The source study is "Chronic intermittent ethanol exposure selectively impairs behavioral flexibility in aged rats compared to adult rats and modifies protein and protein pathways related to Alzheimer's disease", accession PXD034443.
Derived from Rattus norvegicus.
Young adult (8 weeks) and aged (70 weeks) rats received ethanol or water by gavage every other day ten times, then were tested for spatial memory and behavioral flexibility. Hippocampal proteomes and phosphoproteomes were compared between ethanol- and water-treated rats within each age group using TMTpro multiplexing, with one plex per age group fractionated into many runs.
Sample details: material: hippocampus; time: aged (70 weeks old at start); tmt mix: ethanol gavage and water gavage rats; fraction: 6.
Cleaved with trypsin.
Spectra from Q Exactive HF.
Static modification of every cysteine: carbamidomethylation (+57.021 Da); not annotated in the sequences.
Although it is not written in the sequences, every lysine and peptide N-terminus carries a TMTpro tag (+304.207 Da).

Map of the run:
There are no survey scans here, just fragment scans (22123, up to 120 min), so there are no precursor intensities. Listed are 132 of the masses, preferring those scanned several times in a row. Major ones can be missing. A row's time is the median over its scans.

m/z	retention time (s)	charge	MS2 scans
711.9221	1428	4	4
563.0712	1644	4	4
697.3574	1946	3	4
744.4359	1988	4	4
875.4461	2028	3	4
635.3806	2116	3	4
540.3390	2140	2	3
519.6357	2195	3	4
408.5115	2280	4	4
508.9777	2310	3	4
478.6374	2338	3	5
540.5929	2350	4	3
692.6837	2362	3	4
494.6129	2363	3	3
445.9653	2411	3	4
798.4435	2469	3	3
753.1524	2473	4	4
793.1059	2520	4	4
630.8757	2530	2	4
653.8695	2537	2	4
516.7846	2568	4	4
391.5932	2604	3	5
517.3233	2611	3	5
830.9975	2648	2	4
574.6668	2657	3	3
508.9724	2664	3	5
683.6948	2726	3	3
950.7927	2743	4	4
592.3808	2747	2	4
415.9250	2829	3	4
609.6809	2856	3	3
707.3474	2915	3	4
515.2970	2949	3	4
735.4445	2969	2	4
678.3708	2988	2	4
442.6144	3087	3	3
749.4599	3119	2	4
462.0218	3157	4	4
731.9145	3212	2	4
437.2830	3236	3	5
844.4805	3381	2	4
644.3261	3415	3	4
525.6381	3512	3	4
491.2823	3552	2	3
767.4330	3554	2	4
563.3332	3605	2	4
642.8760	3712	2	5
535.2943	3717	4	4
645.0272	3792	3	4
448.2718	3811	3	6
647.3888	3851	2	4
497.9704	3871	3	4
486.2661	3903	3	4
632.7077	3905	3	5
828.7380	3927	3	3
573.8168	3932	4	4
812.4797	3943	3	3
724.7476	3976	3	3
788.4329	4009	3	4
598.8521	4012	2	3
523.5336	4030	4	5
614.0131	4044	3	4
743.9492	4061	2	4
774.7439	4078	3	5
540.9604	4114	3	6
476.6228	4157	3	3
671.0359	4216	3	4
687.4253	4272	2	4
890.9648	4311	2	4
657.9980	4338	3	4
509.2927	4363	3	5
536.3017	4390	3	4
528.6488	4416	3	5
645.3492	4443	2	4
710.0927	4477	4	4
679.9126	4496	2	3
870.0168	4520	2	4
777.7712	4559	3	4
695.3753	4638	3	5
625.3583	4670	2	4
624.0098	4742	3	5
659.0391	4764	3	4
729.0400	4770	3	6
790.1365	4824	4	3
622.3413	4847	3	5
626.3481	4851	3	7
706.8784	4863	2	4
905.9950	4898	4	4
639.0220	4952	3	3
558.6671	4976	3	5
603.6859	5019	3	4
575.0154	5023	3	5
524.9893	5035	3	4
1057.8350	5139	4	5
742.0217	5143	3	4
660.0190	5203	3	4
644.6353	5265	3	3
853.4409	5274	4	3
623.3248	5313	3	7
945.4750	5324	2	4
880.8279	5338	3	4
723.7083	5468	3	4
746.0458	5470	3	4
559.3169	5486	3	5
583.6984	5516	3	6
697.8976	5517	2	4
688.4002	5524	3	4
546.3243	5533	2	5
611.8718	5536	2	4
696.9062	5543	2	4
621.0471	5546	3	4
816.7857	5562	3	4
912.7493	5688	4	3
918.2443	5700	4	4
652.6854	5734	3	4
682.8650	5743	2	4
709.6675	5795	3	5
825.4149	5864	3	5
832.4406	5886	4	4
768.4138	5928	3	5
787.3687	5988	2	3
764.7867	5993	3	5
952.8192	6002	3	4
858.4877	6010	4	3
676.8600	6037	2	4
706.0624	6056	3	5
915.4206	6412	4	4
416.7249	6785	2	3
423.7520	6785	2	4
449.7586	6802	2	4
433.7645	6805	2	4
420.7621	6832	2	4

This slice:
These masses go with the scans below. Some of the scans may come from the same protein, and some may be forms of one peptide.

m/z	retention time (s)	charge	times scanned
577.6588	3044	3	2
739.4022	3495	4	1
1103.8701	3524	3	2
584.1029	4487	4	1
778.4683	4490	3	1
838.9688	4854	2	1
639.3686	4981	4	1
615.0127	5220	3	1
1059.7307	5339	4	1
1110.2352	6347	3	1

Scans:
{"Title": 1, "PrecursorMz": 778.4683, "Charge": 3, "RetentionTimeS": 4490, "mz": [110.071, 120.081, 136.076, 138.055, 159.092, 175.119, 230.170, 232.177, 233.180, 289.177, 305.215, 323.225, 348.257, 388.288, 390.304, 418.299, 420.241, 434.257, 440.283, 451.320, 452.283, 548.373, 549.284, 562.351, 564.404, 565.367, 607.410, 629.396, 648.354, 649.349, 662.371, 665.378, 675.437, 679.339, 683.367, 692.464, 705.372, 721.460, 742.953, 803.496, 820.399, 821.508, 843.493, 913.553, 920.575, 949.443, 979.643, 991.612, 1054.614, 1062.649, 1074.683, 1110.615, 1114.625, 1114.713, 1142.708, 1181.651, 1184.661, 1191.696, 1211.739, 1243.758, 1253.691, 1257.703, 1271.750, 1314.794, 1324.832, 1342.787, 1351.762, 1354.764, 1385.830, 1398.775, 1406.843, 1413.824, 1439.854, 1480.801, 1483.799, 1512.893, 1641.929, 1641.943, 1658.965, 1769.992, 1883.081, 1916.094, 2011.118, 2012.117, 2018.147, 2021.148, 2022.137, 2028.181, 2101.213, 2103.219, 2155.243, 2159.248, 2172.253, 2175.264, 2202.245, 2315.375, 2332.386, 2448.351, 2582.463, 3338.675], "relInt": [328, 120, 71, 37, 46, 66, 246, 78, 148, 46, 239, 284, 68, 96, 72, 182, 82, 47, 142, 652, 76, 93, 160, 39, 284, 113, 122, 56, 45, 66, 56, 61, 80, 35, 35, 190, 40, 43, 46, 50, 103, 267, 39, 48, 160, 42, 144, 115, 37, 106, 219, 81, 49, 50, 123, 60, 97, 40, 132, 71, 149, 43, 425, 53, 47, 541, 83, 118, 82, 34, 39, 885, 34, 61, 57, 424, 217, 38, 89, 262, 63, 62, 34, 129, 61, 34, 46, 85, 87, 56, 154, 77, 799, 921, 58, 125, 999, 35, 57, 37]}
First choice: LKEYEAAVEQLK
Certainty: very strong, 99%
Alternative assignments: n/a
From: ATPase family AAA domain-containing protein 3A (Atad3a, Q3KRE0)
Fragment ions: {"imm. Y": 136.076, "cleaved tag": 305.215, "a1": 390.304, "b1": 418.299, "y1": 451.320, "y2": 564.404, "y3-NH3": 675.437, "y3": 692.464, "y4-H2O": 803.496, "y4": 821.508, "y5": 920.575, "b3": 979.643, "y6": 991.612, "y7": 1062.649, "a4": 1114.713, "b4": 1142.708, "y8": 1191.696, "a5": 1243.758, "b5": 1271.750, "a6": 1314.794, "b6": 1342.787, "y9": 1354.764, "a7": 1385.830, "b7": 1413.824, "y10": 1483.799, "b8": 1512.893, "b9": 1641.929, "b10": 1769.992, "b11": 1883.081, "y11": 1916.094}

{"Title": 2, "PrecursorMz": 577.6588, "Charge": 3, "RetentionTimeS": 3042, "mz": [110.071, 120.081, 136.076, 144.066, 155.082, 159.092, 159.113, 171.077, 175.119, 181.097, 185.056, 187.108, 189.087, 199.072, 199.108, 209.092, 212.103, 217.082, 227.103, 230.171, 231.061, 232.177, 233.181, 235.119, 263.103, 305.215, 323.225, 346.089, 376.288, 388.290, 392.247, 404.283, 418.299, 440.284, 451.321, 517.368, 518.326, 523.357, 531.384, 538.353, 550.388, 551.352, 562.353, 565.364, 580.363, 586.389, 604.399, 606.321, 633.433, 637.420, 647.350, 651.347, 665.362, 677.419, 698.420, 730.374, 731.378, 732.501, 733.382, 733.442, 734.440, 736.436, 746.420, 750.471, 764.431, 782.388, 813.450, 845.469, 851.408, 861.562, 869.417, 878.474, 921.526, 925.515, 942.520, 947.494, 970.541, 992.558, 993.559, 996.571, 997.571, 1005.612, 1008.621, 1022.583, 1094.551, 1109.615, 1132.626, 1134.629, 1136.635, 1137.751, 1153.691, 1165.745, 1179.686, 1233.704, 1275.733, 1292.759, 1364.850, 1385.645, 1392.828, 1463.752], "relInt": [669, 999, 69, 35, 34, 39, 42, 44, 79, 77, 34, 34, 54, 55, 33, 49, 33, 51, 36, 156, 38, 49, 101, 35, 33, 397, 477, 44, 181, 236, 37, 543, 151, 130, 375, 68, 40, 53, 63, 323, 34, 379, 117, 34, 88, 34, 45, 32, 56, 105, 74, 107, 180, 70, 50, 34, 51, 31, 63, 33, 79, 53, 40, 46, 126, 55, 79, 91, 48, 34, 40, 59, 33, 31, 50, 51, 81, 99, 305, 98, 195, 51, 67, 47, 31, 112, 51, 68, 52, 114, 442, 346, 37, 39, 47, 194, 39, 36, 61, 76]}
First choice: LCSVNSEVSK
Certainty: strong, 90%
Alternative assignments: n/a
From: Adhesion G protein-coupled receptor E2 (Adgre1, Q5Y4N8)
Fragment ions: {"cleaved tag": 305.215, "b1": 418.299, "y1": 451.321, "y2": 538.353, "y3": 637.420, "b3-H2O": 647.350, "b3": 665.362, "a4": 736.436, "b4-H2O": 746.420, "b4": 764.431, "b5": 878.474, "b6-H2O": 947.494, "b7": 1094.551}

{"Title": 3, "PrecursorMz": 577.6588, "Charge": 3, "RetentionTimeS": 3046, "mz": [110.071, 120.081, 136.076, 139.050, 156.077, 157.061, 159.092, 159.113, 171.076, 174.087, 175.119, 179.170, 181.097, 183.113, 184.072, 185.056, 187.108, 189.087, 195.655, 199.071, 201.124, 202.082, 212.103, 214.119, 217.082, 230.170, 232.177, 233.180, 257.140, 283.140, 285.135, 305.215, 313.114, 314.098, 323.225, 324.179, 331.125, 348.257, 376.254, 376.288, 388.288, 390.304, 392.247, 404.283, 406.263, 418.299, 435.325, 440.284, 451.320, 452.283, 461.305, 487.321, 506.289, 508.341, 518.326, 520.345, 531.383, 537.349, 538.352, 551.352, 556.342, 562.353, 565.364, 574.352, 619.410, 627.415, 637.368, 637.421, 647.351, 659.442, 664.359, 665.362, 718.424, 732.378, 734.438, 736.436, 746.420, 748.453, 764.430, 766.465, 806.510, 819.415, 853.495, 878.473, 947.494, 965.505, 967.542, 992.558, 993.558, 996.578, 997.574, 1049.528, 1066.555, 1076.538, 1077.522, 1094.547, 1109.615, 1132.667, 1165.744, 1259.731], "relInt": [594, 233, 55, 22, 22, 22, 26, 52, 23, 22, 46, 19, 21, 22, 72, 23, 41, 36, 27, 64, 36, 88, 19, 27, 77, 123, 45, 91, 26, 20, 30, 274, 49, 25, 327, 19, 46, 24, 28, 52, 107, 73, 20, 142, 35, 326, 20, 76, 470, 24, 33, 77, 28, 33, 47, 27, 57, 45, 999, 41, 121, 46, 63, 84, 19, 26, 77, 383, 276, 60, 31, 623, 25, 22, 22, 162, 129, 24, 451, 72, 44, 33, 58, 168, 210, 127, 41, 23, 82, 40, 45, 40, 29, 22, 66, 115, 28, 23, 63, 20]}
The same precursor as scan 2 and at about the same time. Shared peaks include that scan's b1, b3, b4, b5, b7, y1, y2 and y3.
First choice: LCSVNSEVSK
Certainty: very strong, 99%
Alternative assignments: n/a
From: Adhesion G protein-coupled receptor E2 (Adgre1, Q5Y4N8)
Fragment ions: {"internal SV-CO": 159.113, "internal NS-CO": 174.087, "internal NS-H2O": 184.072, "internal SV": 187.108, "internal SE-CO": 189.087, "internal SE-H2O": 199.071, "internal NS": 202.082, "internal VN": 214.119, "internal SE": 217.082, "cleaved tag": 305.215, "internal NSE-H2O": 313.114, "internal NSE": 331.125, "a1": 390.304, "b1": 418.299, "y1": 451.320, "y2-H2O": 520.345, "y2": 538.352, "y3-H2O": 619.410, "a3": 637.368, "y3": 637.421, "b3-H2O": 647.351, "b3": 665.362, "a4": 736.436, "b4-H2O": 746.420, "y4-H2O": 748.453, "b4": 764.430, "y4": 766.465, "y5": 853.495, "b5": 878.473, "b6-H2O": 947.494, "b6": 965.505, "y6": 967.542, "a7": 1066.555, "b7-H2O": 1076.538, "b7-NH3": 1077.522, "b7": 1094.547}

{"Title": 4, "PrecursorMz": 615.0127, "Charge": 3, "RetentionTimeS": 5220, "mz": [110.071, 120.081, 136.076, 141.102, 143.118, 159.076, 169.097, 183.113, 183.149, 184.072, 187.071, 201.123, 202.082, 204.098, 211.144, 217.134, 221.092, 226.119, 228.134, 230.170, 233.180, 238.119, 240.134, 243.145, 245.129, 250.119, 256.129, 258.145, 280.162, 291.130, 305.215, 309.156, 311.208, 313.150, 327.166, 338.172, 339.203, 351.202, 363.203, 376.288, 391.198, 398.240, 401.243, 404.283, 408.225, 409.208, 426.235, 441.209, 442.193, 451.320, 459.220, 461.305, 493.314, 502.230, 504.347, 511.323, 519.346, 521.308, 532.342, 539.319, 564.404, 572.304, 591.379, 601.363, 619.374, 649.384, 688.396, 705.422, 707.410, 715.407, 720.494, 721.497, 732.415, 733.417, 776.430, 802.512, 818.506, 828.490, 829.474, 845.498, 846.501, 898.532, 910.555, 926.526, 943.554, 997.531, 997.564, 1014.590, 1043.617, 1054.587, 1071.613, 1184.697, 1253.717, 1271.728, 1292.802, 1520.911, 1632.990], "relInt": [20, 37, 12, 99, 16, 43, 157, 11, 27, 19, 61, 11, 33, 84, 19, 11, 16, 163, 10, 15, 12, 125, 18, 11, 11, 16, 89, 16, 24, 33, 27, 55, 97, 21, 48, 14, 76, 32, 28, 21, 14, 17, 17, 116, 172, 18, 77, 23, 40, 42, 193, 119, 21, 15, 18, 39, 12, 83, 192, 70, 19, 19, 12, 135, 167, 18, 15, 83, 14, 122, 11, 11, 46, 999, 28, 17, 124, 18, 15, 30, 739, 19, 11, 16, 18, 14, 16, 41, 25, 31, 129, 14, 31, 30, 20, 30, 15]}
First choice: VGASNLPAGISLPASAN
Certainty: very strong, 99%
Alternative assignments: n/a
From: Amino acid transporter heavy chain SLC3A2 (Slc3a2, Q794F9)
Fragment ions: {"internal PA-CO": 141.102, "internal AS": 159.076, "internal PA": 169.097, "internal IS-H2O": 183.113, "internal LP-CO": 183.149, "internal SN-H2O": 184.072, "y2-NH3": 187.071, "internal IS": 201.123, "internal SN": 202.082, "y2": 204.098, "internal LP": 211.144, "internal PAG": 226.119, "internal NL": 228.134, "internal PAS-H2O": 238.119, "internal GIS-H2O": 240.134, "internal PAS": 256.129, "internal GIS": 258.145, "y3": 291.130, "cleaved tag": 305.215, "internal PASA": 327.166, "internal LPAG": 339.203, "a1": 376.288, "b1": 404.283, "internal PAGIS": 426.235, "y5-H2O": 441.209, "y5-NH3": 442.193, "y5": 459.220, "b2": 461.305, "a3": 504.347, "b3": 532.342, "internal PAGISL": 539.319, "y6": 572.304, "a4": 591.379, "b4-H2O": 601.363, "b4": 619.374, "a5": 705.422, "b5-H2O": 715.407, "b5": 733.417, "a6": 818.506, "b6-H2O": 828.490, "b6-NH3": 829.474, "b6": 846.501, "b7-NH3": 926.526, "b7": 943.554, "y11": 997.531, "b8-NH3": 997.564, "b8": 1014.590, "a9": 1043.617, "b9-NH3": 1054.587, "b9": 1071.613, "b10": 1184.697, "b11-H2O": 1253.717, "b11": 1271.728}

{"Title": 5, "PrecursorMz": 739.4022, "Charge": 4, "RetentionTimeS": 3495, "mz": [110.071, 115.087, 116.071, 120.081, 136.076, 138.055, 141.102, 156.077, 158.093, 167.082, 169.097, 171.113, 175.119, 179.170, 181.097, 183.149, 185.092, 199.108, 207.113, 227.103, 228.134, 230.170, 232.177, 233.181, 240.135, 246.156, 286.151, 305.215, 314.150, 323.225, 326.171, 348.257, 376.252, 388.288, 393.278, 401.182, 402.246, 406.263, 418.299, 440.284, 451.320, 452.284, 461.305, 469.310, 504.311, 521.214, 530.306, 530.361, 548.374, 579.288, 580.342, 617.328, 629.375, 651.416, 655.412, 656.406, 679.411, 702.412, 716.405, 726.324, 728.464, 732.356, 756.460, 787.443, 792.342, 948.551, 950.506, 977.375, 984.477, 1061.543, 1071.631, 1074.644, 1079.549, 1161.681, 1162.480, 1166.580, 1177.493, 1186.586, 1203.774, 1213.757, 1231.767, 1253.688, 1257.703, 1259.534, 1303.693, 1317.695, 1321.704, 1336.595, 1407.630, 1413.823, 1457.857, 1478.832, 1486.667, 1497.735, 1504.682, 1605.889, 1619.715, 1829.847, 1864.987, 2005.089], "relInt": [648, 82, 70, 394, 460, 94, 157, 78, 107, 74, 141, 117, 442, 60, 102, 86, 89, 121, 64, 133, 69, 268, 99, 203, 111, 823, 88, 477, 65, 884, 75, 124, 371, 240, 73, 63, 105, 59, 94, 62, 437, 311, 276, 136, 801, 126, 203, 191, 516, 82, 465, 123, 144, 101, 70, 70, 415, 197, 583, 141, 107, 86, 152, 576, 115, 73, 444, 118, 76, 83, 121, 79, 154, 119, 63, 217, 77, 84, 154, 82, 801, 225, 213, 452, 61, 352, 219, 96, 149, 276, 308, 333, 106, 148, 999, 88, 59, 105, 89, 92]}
First choice: AQPTPKPEPSFSEYASVQVQR
Certainty: very strong, 99%
Alternative assignments: n/a
From: Tyrosine-protein phosphatase non-receptor type substrate 1 (Sirpa, P97710)
Fragment ions: {"imm. F": 120.081, "imm. Y": 136.076, "y1-NH3": 158.093, "y1": 175.119, "y2-NH3": 286.151, "cleaved tag": 305.215, "a1": 348.257, "b1": 376.252, "y3": 402.246, "b2": 504.311, "y4": 530.306, "y5": 629.375, "b7-NH3^2": 656.406, "b4": 702.412, "y6": 716.405, "internal PTPK": 728.464, "internal PKPE": 756.460, "y7": 787.443, "y8": 950.506, "y9-H2O": 1061.543, "y9": 1079.549, "y10": 1166.580, "a6": 1203.774, "b6-H2O": 1213.757, "b6": 1231.767, "b8": 1457.857, "y13": 1497.735, "b13": 2005.089}

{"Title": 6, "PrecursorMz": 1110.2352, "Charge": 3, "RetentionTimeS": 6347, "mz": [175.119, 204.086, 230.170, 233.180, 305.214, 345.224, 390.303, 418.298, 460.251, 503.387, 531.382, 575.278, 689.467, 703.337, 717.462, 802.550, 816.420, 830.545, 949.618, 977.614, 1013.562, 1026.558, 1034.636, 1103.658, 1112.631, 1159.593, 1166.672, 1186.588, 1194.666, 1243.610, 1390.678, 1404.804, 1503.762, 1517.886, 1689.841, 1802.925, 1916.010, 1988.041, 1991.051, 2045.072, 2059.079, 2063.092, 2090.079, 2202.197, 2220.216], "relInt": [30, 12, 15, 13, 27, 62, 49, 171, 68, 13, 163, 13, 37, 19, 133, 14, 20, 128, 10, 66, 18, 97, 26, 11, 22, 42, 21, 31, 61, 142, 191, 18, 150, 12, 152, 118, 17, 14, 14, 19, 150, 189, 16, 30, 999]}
First choice: GFIYLDVPISDDSCIAVPPLEGFVMNR
Certainty: weak, 60%
Alternative assignments: n/a
From: Fam91a1 protein (Fam91a1, B2RYP3), if the peptide is right
Fragment ions: {"y1": 175.119, "cleaved tag": 305.214, "b6": 1013.562, "b7": 1112.631, "y10": 1159.593, "y15": 1689.841}

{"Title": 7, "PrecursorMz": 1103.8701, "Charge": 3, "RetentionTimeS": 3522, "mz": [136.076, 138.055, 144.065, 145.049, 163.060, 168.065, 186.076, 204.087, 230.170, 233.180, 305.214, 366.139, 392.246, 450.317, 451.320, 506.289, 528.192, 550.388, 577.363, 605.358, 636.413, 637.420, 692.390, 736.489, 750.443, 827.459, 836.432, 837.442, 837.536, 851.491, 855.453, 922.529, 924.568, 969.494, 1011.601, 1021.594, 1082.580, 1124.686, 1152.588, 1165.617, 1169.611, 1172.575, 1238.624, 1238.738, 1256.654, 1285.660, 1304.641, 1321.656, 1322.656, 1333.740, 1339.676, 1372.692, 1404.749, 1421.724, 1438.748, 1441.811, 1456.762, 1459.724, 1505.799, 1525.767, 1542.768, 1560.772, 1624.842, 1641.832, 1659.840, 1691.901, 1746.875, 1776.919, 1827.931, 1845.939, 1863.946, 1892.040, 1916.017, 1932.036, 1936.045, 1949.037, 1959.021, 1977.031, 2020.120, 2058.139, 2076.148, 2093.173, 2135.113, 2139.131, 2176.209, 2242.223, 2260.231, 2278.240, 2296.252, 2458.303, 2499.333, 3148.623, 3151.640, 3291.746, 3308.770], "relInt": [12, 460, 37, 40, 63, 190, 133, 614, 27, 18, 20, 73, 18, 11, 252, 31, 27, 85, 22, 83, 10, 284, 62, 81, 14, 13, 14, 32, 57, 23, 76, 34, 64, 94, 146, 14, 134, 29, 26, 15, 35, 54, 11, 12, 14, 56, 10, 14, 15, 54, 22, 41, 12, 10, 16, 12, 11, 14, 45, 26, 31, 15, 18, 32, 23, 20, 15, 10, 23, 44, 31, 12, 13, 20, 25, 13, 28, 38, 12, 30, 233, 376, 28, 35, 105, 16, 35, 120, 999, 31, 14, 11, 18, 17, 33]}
First choice: SNVSYNISSTVSVK + an N-glycan of composition HexNAc2Hex5 (+1216.423 Da) (site open)
Certainty: strong, 90%
Alternative assignments: n/a
From: Tyrosine-protein phosphatase non-receptor type substrate 1 (Sirpa, P97710)
Fragment ions: {"imm. Y": 136.076, "oxonium HexNAc fragment": 138.055, "oxonium HexNAc fragment": 144.065, "oxonium HexNAc-2H2O": 168.065, "oxonium HexNAc-H2O": 186.076, "oxonium HexNAc": 204.087, "cleaved tag": 305.214, "oxonium HexHexNAc": 366.139, "b1": 392.246, "y1": 451.320, "b2": 506.289, "oxonium Hex2HexNAc": 528.192, "y2": 550.388, "a3": 577.363, "b3": 605.358, "y3": 637.420, "b4": 692.390, "y4": 736.489, "a5": 827.459, "b5-H2O": 837.442, "y5": 837.536, "b5": 855.453, "y6": 924.568, "b6": 969.494, "y7": 1011.601, "b7": 1082.580, "y8": 1124.686, "b8-NH3": 1152.588, "b8": 1169.611, "b9-H2O": 1238.624, "y9": 1238.738, "b9": 1256.654, "b10-H2O": 1339.676, "b11-H2O": 1438.748, "b11": 1456.762, "b13-H2O": 1624.842, "Y0": 2093.173, "Y1": 2296.252, "Y2": 2499.333}

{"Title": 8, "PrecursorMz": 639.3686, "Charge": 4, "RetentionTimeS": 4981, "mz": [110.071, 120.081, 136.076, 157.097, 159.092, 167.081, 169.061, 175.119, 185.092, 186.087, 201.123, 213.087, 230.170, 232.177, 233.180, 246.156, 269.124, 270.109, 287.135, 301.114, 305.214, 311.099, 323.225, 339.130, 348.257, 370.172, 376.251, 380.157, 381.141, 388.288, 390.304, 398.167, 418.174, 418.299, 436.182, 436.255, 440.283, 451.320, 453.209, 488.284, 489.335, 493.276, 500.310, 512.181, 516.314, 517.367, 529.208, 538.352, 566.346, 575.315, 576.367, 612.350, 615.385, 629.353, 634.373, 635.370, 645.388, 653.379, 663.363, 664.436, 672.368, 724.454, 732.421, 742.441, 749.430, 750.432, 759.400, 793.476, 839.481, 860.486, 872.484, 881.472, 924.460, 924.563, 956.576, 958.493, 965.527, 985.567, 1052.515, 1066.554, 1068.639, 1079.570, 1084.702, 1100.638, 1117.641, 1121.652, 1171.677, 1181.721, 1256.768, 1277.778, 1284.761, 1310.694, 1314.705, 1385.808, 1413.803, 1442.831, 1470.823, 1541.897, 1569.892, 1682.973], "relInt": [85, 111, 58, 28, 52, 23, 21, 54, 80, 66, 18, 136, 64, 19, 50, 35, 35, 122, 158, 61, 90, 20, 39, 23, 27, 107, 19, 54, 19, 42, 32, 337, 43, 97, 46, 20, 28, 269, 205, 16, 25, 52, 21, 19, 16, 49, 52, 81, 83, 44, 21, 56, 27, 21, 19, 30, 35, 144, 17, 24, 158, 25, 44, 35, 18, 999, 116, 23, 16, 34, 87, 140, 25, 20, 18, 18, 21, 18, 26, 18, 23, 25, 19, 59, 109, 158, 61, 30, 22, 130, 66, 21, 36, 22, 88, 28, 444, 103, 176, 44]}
First choice: LVSRPQDALEGVILSPSLEAR
Certainty: very strong, 99%
Alternative assignments: n/a
From: ATPase family AAA domain-containing protein 3A (Atad3a, Q3KRE0)
Fragment ions: {"y1": 175.119, "y2": 246.156, "cleaved tag": 305.214, "a1": 390.304, "b1": 418.299, "y4": 488.284, "b2": 517.367, "y5": 575.315, "b9-NH3^2": 634.373, "y6": 672.368, "y7": 759.400, "y8": 872.484, "y9": 985.567, "b7": 1100.638, "b8": 1171.677, "a9": 1256.768, "b9": 1284.761, "a10": 1385.808, "b10": 1413.803, "a11": 1442.831, "b11": 1470.823, "a12": 1541.897, "b12": 1569.892, "b13": 1682.973}

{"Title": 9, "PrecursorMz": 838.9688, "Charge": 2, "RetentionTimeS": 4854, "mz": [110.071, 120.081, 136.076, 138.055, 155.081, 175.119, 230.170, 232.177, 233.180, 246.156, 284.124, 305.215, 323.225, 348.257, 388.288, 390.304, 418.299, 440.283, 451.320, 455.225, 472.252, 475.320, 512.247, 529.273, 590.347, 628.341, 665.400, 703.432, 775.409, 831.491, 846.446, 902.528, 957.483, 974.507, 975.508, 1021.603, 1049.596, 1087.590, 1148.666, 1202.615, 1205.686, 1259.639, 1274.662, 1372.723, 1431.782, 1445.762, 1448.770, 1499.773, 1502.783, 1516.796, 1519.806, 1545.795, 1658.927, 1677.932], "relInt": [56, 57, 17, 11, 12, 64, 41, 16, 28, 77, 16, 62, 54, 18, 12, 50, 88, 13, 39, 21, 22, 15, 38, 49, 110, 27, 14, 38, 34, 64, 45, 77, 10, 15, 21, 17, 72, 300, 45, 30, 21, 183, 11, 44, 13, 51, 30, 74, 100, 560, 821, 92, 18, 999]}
First choice: IGDLQAFVGPEAR
Certainty: very strong, 99%
Alternative assignments: n/a
From: Amino acid transporter heavy chain SLC3A2 (Slc3a2, Q794F9)
Fragment ions: {"imm. F": 120.081, "y1": 175.119, "y2": 246.156, "internal GPE": 284.124, "cleaved tag": 305.215, "a1": 390.304, "b1": 418.299, "y4-NH3": 455.225, "y4": 472.252, "b2": 475.320, "y5-NH3": 512.247, "y5": 529.273, "b3": 590.347, "y6": 628.341, "b4": 703.432, "y7": 775.409, "b5": 831.491, "y8": 846.446, "b6": 902.528, "y9-NH3": 957.483, "y9": 974.507, "a7": 1021.603, "b7": 1049.596, "y10": 1087.590, "b8": 1148.666, "y11": 1202.615, "b9": 1205.686, "y12": 1259.639, "b11": 1431.782}

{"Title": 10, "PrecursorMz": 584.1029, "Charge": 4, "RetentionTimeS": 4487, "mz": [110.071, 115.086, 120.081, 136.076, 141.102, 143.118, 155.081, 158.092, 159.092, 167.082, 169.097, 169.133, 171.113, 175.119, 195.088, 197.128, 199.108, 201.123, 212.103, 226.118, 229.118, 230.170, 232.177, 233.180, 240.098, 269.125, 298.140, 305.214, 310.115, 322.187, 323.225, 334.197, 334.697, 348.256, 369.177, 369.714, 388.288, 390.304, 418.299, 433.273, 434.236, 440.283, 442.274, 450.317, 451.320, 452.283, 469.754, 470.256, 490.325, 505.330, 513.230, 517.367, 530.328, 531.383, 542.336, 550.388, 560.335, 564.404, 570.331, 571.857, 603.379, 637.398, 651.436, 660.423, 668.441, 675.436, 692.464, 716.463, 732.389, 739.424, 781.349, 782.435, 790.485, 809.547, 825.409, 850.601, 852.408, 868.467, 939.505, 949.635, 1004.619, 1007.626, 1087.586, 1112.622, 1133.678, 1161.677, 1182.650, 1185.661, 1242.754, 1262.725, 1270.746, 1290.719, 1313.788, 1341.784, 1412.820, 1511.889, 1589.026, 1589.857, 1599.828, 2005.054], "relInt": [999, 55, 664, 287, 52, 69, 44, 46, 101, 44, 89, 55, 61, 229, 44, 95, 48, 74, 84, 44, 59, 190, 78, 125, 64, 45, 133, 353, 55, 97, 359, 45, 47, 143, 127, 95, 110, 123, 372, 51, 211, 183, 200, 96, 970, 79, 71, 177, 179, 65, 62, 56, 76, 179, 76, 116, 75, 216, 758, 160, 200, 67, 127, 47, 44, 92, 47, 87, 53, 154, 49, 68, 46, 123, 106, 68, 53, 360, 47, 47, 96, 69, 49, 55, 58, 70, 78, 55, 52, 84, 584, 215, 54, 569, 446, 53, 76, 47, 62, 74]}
The same neutral mass as scan 1, at another charge and at about the same time. Recurring here: that scan's b1, y1, y2 and y3.
First choice: LKEYEAAVEQLK
Certainty: very strong, 99%
Alternative assignments: n/a
From: ATPase family AAA domain-containing protein 3A (Atad3a, Q3KRE0)
Fragment ions: {"imm. Y": 136.076, "cleaved tag": 305.214, "a1": 390.304, "b1": 418.299, "y1": 451.320, "b3^2": 490.325, "y2": 564.404, "b4^2": 571.857, "y3-NH3": 675.436, "y3": 692.464, "b2": 850.601}

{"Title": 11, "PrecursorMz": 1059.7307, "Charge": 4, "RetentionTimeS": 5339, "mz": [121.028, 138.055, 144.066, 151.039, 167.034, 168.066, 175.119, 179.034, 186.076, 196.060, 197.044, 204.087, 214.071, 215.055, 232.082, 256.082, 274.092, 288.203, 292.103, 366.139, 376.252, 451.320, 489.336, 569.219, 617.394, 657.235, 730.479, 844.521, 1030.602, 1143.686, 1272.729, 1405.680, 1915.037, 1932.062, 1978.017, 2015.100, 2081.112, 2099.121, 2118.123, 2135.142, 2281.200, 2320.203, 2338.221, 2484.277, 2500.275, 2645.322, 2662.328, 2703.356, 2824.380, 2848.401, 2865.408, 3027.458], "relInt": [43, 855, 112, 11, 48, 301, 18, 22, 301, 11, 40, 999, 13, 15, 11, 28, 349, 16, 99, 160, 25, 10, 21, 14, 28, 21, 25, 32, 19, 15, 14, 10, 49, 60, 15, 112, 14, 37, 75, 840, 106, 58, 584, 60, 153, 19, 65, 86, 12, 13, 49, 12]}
First choice: ALQLNWLENGN[+2303.8409]LSR
Certainty: strong, 90%
Alternative assignments: n/a
From: Tyrosine-protein phosphatase non-receptor type substrate 1 (Sirpa, P97710)
Fragment ions: {"oxonium HexNAc fragment": 138.055, "oxonium HexNAc fragment": 144.066, "oxonium HexNAc-2H2O": 168.066, "y1": 175.119, "oxonium HexNAc-H2O": 186.076, "oxonium HexNAc": 204.087, "oxonium NeuAc-H2O": 274.092, "oxonium NeuAc": 292.103, "oxonium HexHexNAc": 366.139, "b1": 376.252, "b2": 489.336, "b3": 617.394, "oxonium HexHexNAcNeuAc": 657.235, "b4": 730.479, "b5": 844.521, "b6": 1030.602, "b7": 1143.686, "b8": 1272.729, "Y0": 1932.062, "Y1": 2135.142, "Y1+Fuc": 2281.200, "Y2": 2338.221, "Y2+Fuc": 2484.277, "Y3": 2500.275, "Y4": 2662.328, "Y5": 2824.380}

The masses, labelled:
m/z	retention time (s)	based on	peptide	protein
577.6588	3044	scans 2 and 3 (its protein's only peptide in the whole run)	LCSVNSEVSK	Adgre1 (rests on one peptide)
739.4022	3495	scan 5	AQPTPKPEPSFSEYASVQVQR	Sirpa
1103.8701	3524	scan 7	SNVSYNISSTVSVK plus an N-glycan of composition HexNAc2Hex5 (+1216.423 Da), site not determined	Sirpa
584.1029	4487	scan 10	LKEYEAAVEQLK	Atad3a
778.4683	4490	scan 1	LKEYEAAVEQLK	Atad3a
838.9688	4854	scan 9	IGDLQAFVGPEAR	Slc3a2
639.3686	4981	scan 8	LVSRPQDALEGVILSPSLEAR	Atad3a
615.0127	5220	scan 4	VGASNLPAGISLPASAN	Slc3a2
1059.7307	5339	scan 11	ALQLNWLENGN[+2303.8409]LSR	Sirpa
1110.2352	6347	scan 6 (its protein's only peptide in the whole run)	GFIYLDVPISDDSCIAVPPLEGFVMNR (uncertain)	Fam91a1, if the peptide is right (rests on one peptide)

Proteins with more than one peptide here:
- Scans 1, 8 and 10: 2 peptides of ATPase family AAA domain-containing protein 3A (Atad3a, Q3KRE0). These scans cover residues 92-103 and 306-326 of its 591 residues.
- Scans 4 and 9: 2 peptides of Amino acid transporter heavy chain SLC3A2 (Slc3a2, Q794F9). These scans cover residues 120-132 and 472-488 of its 527 residues.
- Scans 5, 7 and 11: 3 peptides of Tyrosine-protein phosphatase non-receptor type substrate 1 (Sirpa, P97710). These scans cover residues 204-217, 283-296 and 488-508 of its 509 residues.